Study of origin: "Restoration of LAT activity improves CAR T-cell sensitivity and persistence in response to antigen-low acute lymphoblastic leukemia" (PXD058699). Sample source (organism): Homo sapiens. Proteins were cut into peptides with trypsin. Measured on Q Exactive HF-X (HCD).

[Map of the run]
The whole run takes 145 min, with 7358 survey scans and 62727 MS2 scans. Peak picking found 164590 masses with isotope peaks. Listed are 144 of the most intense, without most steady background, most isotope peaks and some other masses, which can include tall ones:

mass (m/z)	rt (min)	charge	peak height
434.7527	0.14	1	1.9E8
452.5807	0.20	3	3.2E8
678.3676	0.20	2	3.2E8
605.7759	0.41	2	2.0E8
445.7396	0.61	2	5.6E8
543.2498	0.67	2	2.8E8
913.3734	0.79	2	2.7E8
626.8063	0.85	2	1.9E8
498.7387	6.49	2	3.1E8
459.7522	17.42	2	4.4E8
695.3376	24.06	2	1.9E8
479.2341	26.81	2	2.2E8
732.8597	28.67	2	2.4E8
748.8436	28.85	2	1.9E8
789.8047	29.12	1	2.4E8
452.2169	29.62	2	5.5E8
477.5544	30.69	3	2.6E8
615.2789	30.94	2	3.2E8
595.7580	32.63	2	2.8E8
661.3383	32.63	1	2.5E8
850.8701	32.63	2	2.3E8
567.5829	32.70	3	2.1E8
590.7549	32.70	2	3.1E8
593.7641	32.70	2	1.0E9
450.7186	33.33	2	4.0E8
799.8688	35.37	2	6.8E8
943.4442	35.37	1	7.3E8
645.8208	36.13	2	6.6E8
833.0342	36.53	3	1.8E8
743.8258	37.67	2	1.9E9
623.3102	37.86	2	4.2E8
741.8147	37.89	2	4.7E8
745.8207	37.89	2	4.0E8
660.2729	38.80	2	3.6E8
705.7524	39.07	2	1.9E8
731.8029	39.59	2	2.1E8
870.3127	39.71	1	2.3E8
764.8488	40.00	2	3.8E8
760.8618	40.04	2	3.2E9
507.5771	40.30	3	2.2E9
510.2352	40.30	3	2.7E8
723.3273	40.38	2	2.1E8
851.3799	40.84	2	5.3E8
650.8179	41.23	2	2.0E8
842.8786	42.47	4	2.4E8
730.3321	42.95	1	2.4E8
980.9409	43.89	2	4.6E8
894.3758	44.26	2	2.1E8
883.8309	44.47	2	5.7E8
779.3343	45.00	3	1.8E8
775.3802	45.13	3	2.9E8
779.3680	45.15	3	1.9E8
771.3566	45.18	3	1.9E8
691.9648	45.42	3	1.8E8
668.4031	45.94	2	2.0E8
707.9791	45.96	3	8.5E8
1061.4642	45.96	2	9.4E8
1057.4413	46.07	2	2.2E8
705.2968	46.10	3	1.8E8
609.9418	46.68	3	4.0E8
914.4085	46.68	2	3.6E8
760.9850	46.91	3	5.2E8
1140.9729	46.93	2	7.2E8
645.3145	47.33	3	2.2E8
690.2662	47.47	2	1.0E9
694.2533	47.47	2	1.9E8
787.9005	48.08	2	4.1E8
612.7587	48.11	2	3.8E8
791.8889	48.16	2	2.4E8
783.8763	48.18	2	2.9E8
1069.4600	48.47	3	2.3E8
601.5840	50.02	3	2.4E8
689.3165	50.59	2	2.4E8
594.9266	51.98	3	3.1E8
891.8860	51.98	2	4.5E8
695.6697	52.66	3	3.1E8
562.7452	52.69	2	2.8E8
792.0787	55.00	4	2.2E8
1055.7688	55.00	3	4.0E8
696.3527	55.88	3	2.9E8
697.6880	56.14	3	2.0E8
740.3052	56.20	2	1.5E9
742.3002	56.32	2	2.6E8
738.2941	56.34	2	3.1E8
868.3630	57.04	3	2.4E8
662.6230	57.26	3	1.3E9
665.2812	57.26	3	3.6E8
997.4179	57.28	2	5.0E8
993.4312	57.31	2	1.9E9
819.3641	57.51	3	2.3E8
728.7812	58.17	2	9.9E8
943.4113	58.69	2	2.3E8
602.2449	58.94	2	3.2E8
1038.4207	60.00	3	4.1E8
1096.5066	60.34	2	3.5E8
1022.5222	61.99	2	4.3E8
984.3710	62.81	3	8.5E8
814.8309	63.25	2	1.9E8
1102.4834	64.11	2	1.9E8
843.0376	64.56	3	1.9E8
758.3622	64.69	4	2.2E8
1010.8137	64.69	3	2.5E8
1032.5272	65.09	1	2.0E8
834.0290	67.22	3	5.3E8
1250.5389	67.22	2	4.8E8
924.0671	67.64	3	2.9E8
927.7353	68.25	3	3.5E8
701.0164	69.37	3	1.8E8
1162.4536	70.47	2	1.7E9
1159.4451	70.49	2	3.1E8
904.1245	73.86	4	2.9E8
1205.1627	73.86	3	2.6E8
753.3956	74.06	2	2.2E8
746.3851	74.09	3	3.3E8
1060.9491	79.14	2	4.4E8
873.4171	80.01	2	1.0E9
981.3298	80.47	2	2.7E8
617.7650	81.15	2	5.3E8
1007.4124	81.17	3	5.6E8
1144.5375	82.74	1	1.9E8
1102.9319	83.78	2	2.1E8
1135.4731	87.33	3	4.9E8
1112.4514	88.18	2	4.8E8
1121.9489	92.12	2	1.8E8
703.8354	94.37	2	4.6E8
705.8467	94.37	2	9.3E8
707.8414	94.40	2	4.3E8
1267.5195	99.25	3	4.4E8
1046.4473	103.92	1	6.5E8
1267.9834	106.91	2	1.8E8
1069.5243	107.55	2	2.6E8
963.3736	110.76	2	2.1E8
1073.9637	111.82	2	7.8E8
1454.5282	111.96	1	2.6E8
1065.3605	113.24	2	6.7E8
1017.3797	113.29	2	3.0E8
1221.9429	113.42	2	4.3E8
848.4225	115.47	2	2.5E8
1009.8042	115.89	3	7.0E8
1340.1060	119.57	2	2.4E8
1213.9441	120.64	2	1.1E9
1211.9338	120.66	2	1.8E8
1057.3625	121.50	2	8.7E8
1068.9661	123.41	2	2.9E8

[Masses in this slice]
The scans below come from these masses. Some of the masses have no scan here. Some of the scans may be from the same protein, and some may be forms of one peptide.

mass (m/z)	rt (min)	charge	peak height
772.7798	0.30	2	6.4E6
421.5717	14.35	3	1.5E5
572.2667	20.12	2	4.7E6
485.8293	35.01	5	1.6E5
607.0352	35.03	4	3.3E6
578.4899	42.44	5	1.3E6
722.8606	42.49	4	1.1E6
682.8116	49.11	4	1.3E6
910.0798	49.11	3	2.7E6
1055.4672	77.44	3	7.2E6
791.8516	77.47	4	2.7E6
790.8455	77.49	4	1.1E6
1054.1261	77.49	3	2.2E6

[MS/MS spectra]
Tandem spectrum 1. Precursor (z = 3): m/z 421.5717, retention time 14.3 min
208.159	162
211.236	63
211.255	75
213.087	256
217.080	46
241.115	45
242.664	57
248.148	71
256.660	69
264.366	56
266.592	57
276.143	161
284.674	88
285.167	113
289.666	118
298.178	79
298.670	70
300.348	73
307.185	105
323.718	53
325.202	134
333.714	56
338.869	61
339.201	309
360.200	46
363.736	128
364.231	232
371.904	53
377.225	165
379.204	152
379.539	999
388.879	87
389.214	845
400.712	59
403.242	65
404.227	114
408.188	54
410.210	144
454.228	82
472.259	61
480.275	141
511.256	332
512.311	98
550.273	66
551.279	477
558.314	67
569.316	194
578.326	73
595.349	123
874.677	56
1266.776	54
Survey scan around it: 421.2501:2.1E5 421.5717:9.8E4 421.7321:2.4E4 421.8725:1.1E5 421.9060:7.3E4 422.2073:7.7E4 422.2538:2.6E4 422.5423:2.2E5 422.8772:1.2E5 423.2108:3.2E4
Call: K(+4.03)EIHTVPDMGK(+4.03) 99%
Identified fragments: y2+ 208.159, b4-NH3++ 248.148, b4++ 256.660, y5++ 276.143, b5-H2O++ 298.178, b5-NH3++ 298.670, b5++ 307.185, y3+ 339.201, y4+ 454.228, b4+ 512.311, y5+ 551.279, b5-H2O+ 595.349

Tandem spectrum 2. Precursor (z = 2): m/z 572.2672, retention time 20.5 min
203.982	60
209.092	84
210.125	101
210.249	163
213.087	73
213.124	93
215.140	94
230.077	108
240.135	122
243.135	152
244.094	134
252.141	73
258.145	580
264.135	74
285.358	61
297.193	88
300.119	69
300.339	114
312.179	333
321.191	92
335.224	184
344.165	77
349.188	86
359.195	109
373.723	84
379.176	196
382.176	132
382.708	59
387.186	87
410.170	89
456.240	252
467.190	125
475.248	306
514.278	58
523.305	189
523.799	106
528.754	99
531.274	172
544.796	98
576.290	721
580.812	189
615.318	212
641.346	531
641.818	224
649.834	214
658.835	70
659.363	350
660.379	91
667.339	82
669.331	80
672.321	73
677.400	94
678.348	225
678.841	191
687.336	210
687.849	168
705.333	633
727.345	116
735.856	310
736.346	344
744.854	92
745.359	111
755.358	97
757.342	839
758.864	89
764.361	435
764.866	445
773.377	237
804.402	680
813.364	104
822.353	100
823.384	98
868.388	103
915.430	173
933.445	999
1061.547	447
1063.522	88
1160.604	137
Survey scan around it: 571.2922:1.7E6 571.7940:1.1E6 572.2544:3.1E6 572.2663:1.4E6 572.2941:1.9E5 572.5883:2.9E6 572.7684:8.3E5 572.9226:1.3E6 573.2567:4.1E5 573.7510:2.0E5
Call: SGLEPASS(+79.97)PSK(+4.03) 25%; SGLEPAS(+79.97)SPSK(+4.03) 10%; something unlisted 65%
These differ only in where the modification sits.
Identified fragments (best match): b3-H2O+ 240.135, b3+ 258.145, y3+ 335.224, a4+ 359.195, y7++ 379.176, b4+ 387.186, y10++ 528.754, y7-H3PO4+ 659.363, y7+ 757.342, y8-H2O+ 868.388

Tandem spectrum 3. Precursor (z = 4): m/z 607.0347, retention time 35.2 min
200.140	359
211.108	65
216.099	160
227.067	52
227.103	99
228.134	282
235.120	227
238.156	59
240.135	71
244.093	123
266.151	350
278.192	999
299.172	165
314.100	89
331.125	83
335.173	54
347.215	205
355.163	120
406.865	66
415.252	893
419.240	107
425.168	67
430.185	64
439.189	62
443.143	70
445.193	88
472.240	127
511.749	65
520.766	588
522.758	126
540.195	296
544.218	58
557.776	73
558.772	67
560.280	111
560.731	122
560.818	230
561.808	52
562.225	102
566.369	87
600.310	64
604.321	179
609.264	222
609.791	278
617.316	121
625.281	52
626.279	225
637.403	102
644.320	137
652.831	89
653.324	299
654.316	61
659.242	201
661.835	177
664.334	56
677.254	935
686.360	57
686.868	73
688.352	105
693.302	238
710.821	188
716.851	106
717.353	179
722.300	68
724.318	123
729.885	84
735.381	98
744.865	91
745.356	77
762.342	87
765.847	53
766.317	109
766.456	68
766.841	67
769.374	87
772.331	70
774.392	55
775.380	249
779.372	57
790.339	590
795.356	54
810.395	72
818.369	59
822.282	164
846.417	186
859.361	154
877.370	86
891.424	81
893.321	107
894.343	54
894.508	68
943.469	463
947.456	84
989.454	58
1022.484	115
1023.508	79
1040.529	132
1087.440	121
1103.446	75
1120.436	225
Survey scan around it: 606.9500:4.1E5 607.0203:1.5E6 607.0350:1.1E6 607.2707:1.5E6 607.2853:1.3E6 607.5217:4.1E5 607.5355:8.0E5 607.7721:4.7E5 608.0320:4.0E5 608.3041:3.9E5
Call: NLAPHHAS(+79.97)PDPPAPPASASDPHR(+6.02) 99%
Identified fragments: a2+ 200.140, b2-NH3+ 211.108, b2+ 228.134, internal PPA 266.151, b3+ 299.172, y3+ 415.252, internal LAPH 419.240, y9++ 472.240, b10-H3PO4++ 511.749, y10++ 520.766, b11-H3PO4++ 560.280, b10++ 560.731, b11++ 609.264, y5+ 617.316, b13-H3PO4++ 644.320, y13++ 653.324, y6+ 688.352, b13++ 693.302, y7+ 775.380, b8-H3PO4+ 810.395, y8+ 846.417, y9+ 943.469, b10-H3PO4+ 1022.484, y10-NH3+ 1023.508, y10+ 1040.529, b10-NH3+ 1103.446, b10+ 1120.436

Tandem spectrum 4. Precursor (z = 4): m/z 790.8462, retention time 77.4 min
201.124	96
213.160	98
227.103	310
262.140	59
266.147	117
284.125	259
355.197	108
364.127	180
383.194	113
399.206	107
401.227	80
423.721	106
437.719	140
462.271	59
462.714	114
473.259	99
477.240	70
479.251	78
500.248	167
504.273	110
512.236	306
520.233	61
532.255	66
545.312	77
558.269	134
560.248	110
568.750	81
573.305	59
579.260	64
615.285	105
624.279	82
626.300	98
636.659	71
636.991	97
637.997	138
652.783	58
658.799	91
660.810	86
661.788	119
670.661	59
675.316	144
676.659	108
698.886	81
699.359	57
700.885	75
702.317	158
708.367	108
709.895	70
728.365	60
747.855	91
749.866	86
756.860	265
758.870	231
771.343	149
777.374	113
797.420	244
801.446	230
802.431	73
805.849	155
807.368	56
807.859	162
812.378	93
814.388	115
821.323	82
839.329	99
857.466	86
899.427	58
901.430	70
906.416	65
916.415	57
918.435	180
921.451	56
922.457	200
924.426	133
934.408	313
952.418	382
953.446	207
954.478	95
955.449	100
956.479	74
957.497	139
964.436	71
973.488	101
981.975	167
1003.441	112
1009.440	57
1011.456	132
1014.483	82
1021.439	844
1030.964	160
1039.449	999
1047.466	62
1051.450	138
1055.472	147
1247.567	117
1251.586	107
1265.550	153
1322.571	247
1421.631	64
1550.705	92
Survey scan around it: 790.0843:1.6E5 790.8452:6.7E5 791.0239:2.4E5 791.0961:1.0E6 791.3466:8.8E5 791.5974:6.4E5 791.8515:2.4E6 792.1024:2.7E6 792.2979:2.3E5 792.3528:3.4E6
Call: SLGYHGSSYSPEGVEPVS(+79.97)PVSS(+79.97)PSLTHDK 70%; SLGYHGSSYSPEGVEPVS(+79.97)PVS(+79.97)SPSLTHDK 30%
These differ only in where the modification sits.
Identified fragments (best match): b2+ 201.124, internal PE 227.103, y2+ 262.140, internal PEG 284.125, internal PVS(+79.97) 364.127, internal PEGV 383.194, y3+ 399.206, y9-H3PO4++ 477.240, y4+ 500.248, internal PEGVE 512.236, b10++ 520.233, b5+ 558.269, internal PVS(+79.97)PV 560.248, b11++ 568.750, b6+ 615.285, y11++ 624.279, b13-H2O++ 652.783, y12-H3PO4++ 658.799, b13++ 661.788, b7+ 702.317, y14-H3PO4++ 756.860, b8-H2O+ 771.343, y7+ 797.420, y14++ 805.849, y17-H3PO4++ 899.427, a9+ 924.426, b9-H2O+ 934.408, b9+ 952.418, a10+ 1011.456, b10-H2O+ 1021.439, b10+ 1039.449, y9+ 1051.450, b20++ 1055.472, y11+ 1247.567, b12+ 1265.550, b13+ 1322.571, b14+ 1421.631, b15+ 1550.705

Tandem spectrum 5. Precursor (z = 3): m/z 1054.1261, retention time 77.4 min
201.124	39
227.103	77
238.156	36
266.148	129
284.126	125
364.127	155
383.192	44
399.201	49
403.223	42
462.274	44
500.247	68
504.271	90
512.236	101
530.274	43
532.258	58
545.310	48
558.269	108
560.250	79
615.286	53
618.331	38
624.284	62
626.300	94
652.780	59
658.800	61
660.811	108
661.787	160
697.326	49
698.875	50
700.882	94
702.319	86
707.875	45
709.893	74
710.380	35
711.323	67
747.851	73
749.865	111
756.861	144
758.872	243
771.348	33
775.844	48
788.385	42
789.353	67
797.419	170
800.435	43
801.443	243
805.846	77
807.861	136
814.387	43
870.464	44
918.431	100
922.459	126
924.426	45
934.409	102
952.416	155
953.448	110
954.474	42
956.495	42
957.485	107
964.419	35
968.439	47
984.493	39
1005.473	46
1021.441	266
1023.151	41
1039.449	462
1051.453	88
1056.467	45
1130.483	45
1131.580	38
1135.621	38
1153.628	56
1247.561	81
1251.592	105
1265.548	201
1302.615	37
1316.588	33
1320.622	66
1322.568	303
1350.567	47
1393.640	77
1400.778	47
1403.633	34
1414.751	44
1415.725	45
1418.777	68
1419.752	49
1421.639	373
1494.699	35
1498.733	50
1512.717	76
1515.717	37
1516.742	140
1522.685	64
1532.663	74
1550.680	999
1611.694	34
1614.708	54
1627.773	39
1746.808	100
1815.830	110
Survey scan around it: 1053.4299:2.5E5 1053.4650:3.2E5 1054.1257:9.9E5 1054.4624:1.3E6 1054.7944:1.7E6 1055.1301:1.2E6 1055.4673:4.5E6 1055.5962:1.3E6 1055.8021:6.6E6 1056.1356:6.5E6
Call: SLGYHGSSYSPEGVEPVS(+79.97)PVSS(+79.97)PSLTHDK 95%
Identified fragments: b2+ 201.124, internal PE 227.103, internal PEG 284.126, internal PVS(+79.97) 364.127, internal PEGV 383.192, y3+ 399.201, y4+ 500.247, internal PEGVE 512.236, a5+ 530.274, b5+ 558.269, internal PVS(+79.97)PV 560.250, b6+ 615.286, y11++ 624.284, b13-H2O++ 652.780, y12-H3PO4++ 658.800, b13++ 661.787, b7+ 702.319, b14++ 711.323, y14-H3PO4++ 756.861, b8-H2O+ 771.348, b15++ 775.844, b8+ 789.353, y7+ 797.419, y14++ 805.846, a9+ 924.426, b9-H2O+ 934.409, b9+ 952.416, y8+ 964.419, b10-H2O+ 1021.441, b10+ 1039.449, y9+ 1051.453, y11+ 1247.561, b12+ 1265.548, y12-H3PO4+ 1316.588, b13+ 1322.568, a14+ 1393.640, b14-H2O+ 1403.633, b14+ 1421.639, y14-H3PO4+ 1512.717, a15+ 1522.685, b15-H2O+ 1532.663, b15+ 1550.680, b17+ 1746.808, b18-H3PO4+ 1815.830

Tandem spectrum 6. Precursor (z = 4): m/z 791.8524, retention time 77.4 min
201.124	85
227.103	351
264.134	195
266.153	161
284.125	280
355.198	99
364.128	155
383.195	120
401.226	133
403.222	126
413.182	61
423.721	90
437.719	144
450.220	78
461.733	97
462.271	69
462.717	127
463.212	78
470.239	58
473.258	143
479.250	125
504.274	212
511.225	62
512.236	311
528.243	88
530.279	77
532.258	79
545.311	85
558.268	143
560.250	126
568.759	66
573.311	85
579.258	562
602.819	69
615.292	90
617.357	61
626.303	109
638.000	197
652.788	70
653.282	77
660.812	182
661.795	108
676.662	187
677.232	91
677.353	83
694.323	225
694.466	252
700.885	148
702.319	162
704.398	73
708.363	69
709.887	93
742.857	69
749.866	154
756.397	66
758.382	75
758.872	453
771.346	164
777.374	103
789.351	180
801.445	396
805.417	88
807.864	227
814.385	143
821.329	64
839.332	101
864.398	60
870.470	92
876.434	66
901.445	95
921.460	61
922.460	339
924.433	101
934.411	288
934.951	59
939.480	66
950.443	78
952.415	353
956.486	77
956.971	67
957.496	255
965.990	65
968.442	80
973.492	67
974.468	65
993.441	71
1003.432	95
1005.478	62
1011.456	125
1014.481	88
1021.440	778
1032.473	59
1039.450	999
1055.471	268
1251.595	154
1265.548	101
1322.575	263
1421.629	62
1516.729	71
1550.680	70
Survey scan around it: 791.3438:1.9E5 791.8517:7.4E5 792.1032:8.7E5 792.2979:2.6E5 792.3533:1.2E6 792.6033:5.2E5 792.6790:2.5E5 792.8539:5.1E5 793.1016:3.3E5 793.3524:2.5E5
Relative to scan 5, the neutral mass is about 4.02 Da heavier. Shared peaks include that scan's b8+, b9+, b10+, b12+, b13+, b13++, b14+ and b15+. Shifted by that mass: that scan's y3+ to 403.222, y4+ to 504.274, y7+ to 801.445, y8+ to 968.442, y9+ to 1055.471.
Call: SLGYHGSSYSPEGVEPVS(+79.97)PVSS(+79.97)PSLTHDK(+4.03) 98%
Identified fragments: b2+ 201.124, internal PE 227.103, internal PEG 284.125, internal PVS(+79.97) 364.128, internal PEGV 383.195, y7++ 401.226, y3+ 403.222, y9-H3PO4++ 479.250, y4+ 504.274, b10-H2O++ 511.225, internal PEGVE 512.236, y9++ 528.243, b5+ 558.268, internal PVS(+79.97)PV 560.250, b11++ 568.759, b6+ 615.292, y5+ 617.357, y11++ 626.303, b13-H2O++ 652.788, y12-H3PO4++ 660.812, b13++ 661.795, b7+ 702.319, y6+ 704.398, y14-H3PO4++ 758.872, b8-H2O+ 771.346, b8+ 789.351, y7+ 801.445, y14++ 807.864, y8-H3PO4+ 870.470, y17-H3PO4++ 901.445, b9-H2O+ 934.411, y17++ 950.443, b9+ 952.415, y9-H3PO4+ 957.496, y8+ 968.442, a10+ 1011.456, y19-H3PO4++ 1014.481, b10-H2O+ 1021.440, b10+ 1039.450, y9+ 1055.471, y11+ 1251.595, b12+ 1265.548, b13+ 1322.575, b14+ 1421.629, y14-H3PO4+ 1516.729, b15+ 1550.680

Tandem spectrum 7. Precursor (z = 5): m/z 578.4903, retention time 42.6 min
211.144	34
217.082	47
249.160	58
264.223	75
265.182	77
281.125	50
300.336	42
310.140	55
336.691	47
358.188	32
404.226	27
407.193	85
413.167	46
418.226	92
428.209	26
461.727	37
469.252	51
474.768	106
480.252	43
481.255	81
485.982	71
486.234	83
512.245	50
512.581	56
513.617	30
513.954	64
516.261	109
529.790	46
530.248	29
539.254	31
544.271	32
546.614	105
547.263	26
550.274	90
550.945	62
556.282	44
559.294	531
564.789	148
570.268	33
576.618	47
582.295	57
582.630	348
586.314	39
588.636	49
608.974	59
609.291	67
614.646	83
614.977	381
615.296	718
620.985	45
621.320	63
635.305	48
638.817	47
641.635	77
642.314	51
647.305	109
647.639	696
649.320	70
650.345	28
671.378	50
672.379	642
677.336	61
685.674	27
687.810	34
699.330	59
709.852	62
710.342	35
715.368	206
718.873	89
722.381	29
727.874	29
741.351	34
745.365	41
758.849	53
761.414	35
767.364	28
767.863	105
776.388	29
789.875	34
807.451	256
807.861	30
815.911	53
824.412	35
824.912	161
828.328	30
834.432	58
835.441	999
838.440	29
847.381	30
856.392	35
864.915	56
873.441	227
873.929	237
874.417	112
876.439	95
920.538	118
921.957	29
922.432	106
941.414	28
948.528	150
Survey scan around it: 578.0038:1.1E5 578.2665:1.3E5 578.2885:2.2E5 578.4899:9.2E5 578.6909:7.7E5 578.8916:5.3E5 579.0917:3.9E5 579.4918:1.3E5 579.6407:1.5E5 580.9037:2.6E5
Call: R(+6.02)PPSDLYLPPPDHGAPAR(+6.02)GS(+79.97)PHSEGGK(+4.03) 99%
Identified fragments: internal LP 211.144, internal SE 217.082, y3+ 265.182, internal PPD 310.140, b6++ 336.691, y7++ 358.188, internal PPPD 407.193, b7++ 418.226, b8++ 474.768, y5+ 481.255, y15+++ 512.245, y15+++ M+1 512.581, b5+ 559.294, y12-H3PO4++ 586.314, y18+++ 615.296, y12++ 635.305, y19+++ 647.639, y14-H3PO4++ 650.345, b6+ 672.379, y14++ 699.330, y7+ 715.368, y15-H3PO4++ 718.873, y15++ 767.863, y16-H3PO4++ 776.388, a7+ 807.451, y17-H3PO4++ 824.912, b7+ 835.441, y18-H3PO4++ 873.441, a8+ 920.538, y18++ 922.432, b8+ 948.528

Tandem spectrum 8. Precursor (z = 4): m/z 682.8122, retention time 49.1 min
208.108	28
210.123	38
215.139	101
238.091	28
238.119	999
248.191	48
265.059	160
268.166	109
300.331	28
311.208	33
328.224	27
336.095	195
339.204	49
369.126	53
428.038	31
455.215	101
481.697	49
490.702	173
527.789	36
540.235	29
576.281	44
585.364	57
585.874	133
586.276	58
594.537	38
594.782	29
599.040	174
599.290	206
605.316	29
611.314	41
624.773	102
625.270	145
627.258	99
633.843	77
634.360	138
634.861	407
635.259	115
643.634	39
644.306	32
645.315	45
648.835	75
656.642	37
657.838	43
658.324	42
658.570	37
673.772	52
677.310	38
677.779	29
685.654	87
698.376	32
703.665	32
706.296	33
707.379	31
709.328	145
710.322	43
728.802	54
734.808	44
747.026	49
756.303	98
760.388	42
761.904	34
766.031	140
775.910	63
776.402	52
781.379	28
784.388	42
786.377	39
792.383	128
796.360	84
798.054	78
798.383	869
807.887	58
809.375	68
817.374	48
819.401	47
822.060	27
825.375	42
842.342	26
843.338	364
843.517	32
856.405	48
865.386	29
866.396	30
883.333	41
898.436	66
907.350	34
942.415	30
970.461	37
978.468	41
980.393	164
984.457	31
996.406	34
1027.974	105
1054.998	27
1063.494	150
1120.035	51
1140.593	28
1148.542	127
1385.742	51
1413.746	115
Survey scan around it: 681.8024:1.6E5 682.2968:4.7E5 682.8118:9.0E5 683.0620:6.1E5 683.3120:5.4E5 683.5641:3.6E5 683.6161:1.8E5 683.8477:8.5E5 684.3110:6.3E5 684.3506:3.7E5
Call: S(+79.97)PAPGLASGDR(+6.02)PPSVSSVHSEGDC(+57.02)NR(+6.02) 99%
Identified fragments: b3-H3PO4+ 238.119, b2+ 265.059, internal PGL 268.166, b3+ 336.095, internal APGL 339.204, y3+ 455.215, y8-H2O++ 481.697, y8++ 490.702, y9++ 540.235, y23++++ 599.040, y16+++ 599.290, y5+ 627.258, y18+++ 656.642, b20+++ 658.324, y19+++ 685.654, y20+++ 709.328, y21+++ 747.026, y6+ 756.303, y22+++ 766.031, b17-H3PO4++ 776.402, y23+++ 798.383, y15++ 817.374, y24+++ 822.060, b17++ 825.375, y7+ 843.338, b18-NH3++ 866.396, y16++ 898.436, b20-NH3++ 978.468, y8+ 980.393, y18++ 984.457, y19++ 1027.974, y20++ 1063.494, y21++ 1120.035, y22++ 1148.542

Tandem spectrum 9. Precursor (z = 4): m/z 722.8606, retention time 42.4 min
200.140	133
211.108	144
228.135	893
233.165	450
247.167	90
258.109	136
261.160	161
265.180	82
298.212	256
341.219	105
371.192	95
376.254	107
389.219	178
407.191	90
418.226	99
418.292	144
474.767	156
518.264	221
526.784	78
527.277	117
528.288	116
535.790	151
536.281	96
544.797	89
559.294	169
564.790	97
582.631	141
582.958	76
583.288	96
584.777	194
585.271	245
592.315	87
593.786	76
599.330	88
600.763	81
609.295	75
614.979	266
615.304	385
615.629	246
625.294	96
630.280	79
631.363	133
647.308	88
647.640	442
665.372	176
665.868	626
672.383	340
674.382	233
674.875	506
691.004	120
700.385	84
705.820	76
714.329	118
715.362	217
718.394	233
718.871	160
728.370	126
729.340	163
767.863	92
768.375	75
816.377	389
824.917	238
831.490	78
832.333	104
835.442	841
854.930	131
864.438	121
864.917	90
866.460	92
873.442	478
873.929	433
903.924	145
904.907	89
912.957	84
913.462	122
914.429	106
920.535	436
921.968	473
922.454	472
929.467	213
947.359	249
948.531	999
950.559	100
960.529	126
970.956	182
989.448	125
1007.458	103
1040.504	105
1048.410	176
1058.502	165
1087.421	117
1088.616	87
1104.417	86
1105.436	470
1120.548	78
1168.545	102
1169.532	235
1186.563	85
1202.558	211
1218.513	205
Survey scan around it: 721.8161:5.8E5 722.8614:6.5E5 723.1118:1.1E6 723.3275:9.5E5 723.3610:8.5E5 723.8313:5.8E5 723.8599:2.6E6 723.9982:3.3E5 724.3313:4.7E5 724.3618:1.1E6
Same neutral mass as scan 7, in a different charge state and at about the same time. Recurring here: scan 7's b7+, b7++, b8+, b8++, y3+, y7+, y15++ and y19+++.
Call: R(+6.02)PPSDLYLPPPDHGAPAR(+6.02)GS(+79.97)PHSEGGK(+4.03) 85%; something unlisted 15%
Identified fragments: y3+ 265.180, internal PPPD 407.191, b7++ 418.226, b8++ 474.767, b5+ 559.294, y19+++ 647.640, b6+ 672.383, y7+ 715.362, y15-H3PO4++ 718.871, y15++ 767.863, y16-H2O++ 816.377, y17-H3PO4++ 824.917, b7+ 835.442, y18-H3PO4++ 873.442, a8+ 920.535, y19-H3PO4++ 921.968, b8+ 948.531, y19++ 970.956

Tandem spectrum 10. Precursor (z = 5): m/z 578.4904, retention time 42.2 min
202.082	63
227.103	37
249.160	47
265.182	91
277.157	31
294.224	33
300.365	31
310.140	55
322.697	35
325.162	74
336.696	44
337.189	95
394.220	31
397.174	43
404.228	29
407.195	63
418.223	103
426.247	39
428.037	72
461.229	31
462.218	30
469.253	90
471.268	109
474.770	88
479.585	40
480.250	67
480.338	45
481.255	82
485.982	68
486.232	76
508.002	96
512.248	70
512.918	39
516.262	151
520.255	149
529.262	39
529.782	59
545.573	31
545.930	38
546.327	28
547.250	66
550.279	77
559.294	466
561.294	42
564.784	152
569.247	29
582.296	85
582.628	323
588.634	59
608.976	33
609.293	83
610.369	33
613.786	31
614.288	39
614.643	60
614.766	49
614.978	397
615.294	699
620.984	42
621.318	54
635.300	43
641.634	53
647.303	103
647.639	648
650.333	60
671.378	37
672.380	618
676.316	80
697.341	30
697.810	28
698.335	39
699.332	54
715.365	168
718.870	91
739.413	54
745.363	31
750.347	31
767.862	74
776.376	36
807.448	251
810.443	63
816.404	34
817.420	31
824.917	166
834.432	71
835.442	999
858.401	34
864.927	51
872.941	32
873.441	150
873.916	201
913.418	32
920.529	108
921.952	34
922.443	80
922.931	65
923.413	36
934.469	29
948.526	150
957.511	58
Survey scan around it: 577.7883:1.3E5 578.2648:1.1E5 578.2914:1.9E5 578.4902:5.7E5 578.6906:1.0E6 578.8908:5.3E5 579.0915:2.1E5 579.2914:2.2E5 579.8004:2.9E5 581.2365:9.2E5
Same precursor as scan 7 and at about the same time. Recurring here: that scan's y7+, y12++, y14++, y15++, y15+++, y18++, y18+++ and y19+++.
Call: R(+6.02)PPSDLYLPPPDHGAPAR(+6.02)GS(+79.97)PHSEGGK(+4.03) 99%
Identified fragments: internal LY-CO 249.160, y3+ 265.182, internal LY 277.157, internal PPD 310.140, b6++ 336.696, y4+ 394.220, internal PPSD 397.174, internal PPPD 407.195, b7++ 418.223, b8++ 474.770, y5+ 481.255, y15+++ 512.248, b5+ 559.294, y18+++ 615.294, y12++ 635.300, y19+++ 647.639, y14-H3PO4++ 650.333, b6+ 672.380, y7-NH3+ 698.335, y14++ 699.332, y7+ 715.365, y15-H3PO4++ 718.870, y15++ 767.862, y16-H3PO4++ 776.376, a7+ 807.448, b7-H2O+ 817.420, y17-H3PO4++ 824.917, b7+ 835.442, y18-H3PO4++ 873.441, y17++ 873.916, b26+++ 913.418, a8+ 920.529, y19-H3PO4++ 921.952, y18++ 922.443, b8+ 948.526

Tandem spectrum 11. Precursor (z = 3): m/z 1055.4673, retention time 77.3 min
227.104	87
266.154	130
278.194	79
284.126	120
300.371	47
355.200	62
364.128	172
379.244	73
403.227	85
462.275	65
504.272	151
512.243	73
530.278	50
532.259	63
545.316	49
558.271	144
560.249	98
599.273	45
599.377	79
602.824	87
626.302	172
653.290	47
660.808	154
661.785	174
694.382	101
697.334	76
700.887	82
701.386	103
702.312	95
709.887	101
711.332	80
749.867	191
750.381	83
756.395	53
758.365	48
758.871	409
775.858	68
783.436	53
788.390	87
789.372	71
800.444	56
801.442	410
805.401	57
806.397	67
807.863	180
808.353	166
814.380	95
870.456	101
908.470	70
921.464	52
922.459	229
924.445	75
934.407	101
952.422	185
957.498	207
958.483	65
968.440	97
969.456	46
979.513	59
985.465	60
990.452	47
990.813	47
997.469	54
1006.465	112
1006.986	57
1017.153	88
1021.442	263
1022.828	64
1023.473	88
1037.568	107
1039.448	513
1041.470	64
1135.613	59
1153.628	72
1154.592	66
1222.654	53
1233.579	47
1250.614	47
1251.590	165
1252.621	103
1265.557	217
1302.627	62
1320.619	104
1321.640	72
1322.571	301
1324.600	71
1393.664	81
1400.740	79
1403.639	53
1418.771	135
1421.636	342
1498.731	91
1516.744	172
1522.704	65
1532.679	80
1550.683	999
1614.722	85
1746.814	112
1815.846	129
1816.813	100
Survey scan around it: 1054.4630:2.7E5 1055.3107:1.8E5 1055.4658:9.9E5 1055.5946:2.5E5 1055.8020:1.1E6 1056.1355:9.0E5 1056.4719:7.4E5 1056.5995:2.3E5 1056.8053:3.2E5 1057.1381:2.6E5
The same neutral mass as scan 6, in a different charge state and at about the same time. Recurring here: that scan's b15+, y3+, y4+, y7+, y8+, y11+, y11++ and y14++.
Call: SLGYHGSSYSPEGVEPVS(+79.97)PVSS(+79.97)PSLTHDK(+4.03) 98%
Identified fragments: internal PE 227.104, internal PEG 284.126, internal PVS(+79.97) 364.128, y3+ 403.227, y4+ 504.272, a5+ 530.278, b5+ 558.271, internal PVS(+79.97)PV 560.249, y11++ 626.302, y12-H3PO4++ 660.808, b13++ 661.785, b7+ 702.312, b14++ 711.332, y14-H3PO4++ 758.871, y7-H2O+ 783.436, y7+ 801.442, y14++ 807.863, y8-H3PO4+ 870.456, b9-H2O+ 934.407, b9+ 952.422, y9-H3PO4+ 957.498, y8+ 968.440, b20-H3PO4++ 1006.465, b10-H2O+ 1021.442, b10+ 1039.448, y11-H3PO4+ 1153.628, y11-H2O+ 1233.579, y11+ 1251.590, b12+ 1265.557, y12-H3PO4+ 1320.619, b13+ 1322.571, b14-H2O+ 1403.639, b14+ 1421.636, y14-H3PO4+ 1516.744, b15-H2O+ 1532.679, b15+ 1550.683, y14+ 1614.722, b17+ 1746.814, b18-H3PO4+ 1815.846

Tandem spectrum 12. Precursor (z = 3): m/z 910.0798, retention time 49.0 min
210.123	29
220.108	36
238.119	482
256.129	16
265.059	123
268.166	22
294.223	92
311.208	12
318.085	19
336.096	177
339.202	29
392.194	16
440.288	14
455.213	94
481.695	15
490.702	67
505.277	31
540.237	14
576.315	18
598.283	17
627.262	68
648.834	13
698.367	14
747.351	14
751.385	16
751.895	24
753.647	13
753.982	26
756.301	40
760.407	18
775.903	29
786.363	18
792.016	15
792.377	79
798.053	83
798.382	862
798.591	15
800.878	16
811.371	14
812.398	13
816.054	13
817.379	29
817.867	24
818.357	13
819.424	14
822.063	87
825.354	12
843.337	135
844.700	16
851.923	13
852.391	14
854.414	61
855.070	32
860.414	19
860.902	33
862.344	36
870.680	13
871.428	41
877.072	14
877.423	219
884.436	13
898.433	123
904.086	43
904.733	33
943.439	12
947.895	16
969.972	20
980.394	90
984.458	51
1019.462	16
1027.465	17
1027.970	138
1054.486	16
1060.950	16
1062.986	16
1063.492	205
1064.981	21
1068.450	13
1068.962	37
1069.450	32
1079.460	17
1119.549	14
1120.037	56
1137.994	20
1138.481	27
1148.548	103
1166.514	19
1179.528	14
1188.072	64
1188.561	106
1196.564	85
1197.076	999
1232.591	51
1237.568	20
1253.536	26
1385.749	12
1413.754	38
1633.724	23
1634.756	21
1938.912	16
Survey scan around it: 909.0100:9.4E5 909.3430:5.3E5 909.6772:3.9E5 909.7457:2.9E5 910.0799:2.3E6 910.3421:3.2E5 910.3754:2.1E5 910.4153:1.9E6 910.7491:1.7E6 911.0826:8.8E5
Same neutral mass as scan 8, in a different charge state and at about the same time. Recurring here: scan 8's y16++, y18++, y19++, y20++, y21++, y22++, y23+++ and y24+++.
Call: S(+79.97)PAPGLASGDR(+6.02)PPSVSSVHSEGDC(+57.02)NR(+6.02) 99%
Identified fragments: b3-H3PO4+ 238.119, b2+ 265.059, internal PGL 268.166, b3-H2O+ 318.085, b3+ 336.096, internal APGL 339.202, b5-H3PO4+ 392.194, y3+ 455.213, y8-H2O++ 481.695, y8++ 490.702, b6-H3PO4+ 505.277, y9++ 540.237, b7-H3PO4+ 576.315, y5+ 627.262, y6+ 756.301, y23+++ 798.382, y15++ 817.379, b9+ 818.357, y24+++ 822.063, y7+ 843.337, y25+++ 854.414, parent-H3PO4+++ 877.423, y16++ 898.433, parent-H2O+++ 904.086, b19++ 943.439, y8+ 980.394, y18++ 984.458, y19-NH3++ 1019.462, y19++ 1027.970, y20-H2O++ 1054.486, y20++ 1063.492, y9+ 1079.460, y21++ 1120.037, y22++ 1148.548, y10+ 1166.514, y23-H2O++ 1188.072, y23-NH3++ 1188.561, y23++ 1197.076, y24++ 1232.591, y11+ 1253.536, y15+ 1633.724

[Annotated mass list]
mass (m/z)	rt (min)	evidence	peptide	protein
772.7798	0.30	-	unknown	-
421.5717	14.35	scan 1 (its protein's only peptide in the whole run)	K(+4.03)EIHTVPDMGK(+4.03)	PTPA (rests on one peptide)
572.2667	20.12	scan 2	SGLEPASS(+79.97)PSK(+4.03) (only a guess)	NCOR2, if the peptide is right
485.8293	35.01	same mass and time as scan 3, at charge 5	NLAPHHAS(+79.97)PDPPAPPASASDPHR(+6.02)	NCOR2
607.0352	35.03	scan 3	NLAPHHAS(+79.97)PDPPAPPASASDPHR(+6.02)	NCOR2
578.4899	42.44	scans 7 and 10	R(+6.02)PPSDLYLPPPDHGAPAR(+6.02)GS(+79.97)PHSEGGK(+4.03)	NCOR2
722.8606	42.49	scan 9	R(+6.02)PPSDLYLPPPDHGAPAR(+6.02)GS(+79.97)PHSEGGK(+4.03)	NCOR2
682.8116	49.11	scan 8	S(+79.97)PAPGLASGDR(+6.02)PPSVSSVHSEGDC(+57.02)NR(+6.02)	NCOR2
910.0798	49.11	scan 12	S(+79.97)PAPGLASGDR(+6.02)PPSVSSVHSEGDC(+57.02)NR(+6.02)	NCOR2
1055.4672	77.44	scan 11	SLGYHGSSYSPEGVEPVS(+79.97)PVSS(+79.97)PSLTHDK(+4.03)	NCOR2
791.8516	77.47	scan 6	SLGYHGSSYSPEGVEPVS(+79.97)PVSS(+79.97)PSLTHDK(+4.03)	NCOR2
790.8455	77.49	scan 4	SLGYHGSSYSPEGVEPVS(+79.97)PVSS(+79.97)PSLTHDK (site uncertain)	NCOR2
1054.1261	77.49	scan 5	SLGYHGSSYSPEGVEPVS(+79.97)PVSS(+79.97)PSLTHDK	NCOR2

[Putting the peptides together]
- Scans 3, 4, 5, 6, 7, 8, 9, 10, 11 and 12: 4 peptides of Nuclear receptor corepressor 2 (NCOR2, Q9Y618). These scans cover residues 1998-2020, 2037-2065, 2175-2201 and 2413-2438 of its 2514 residues. Scan 2 may belong here too.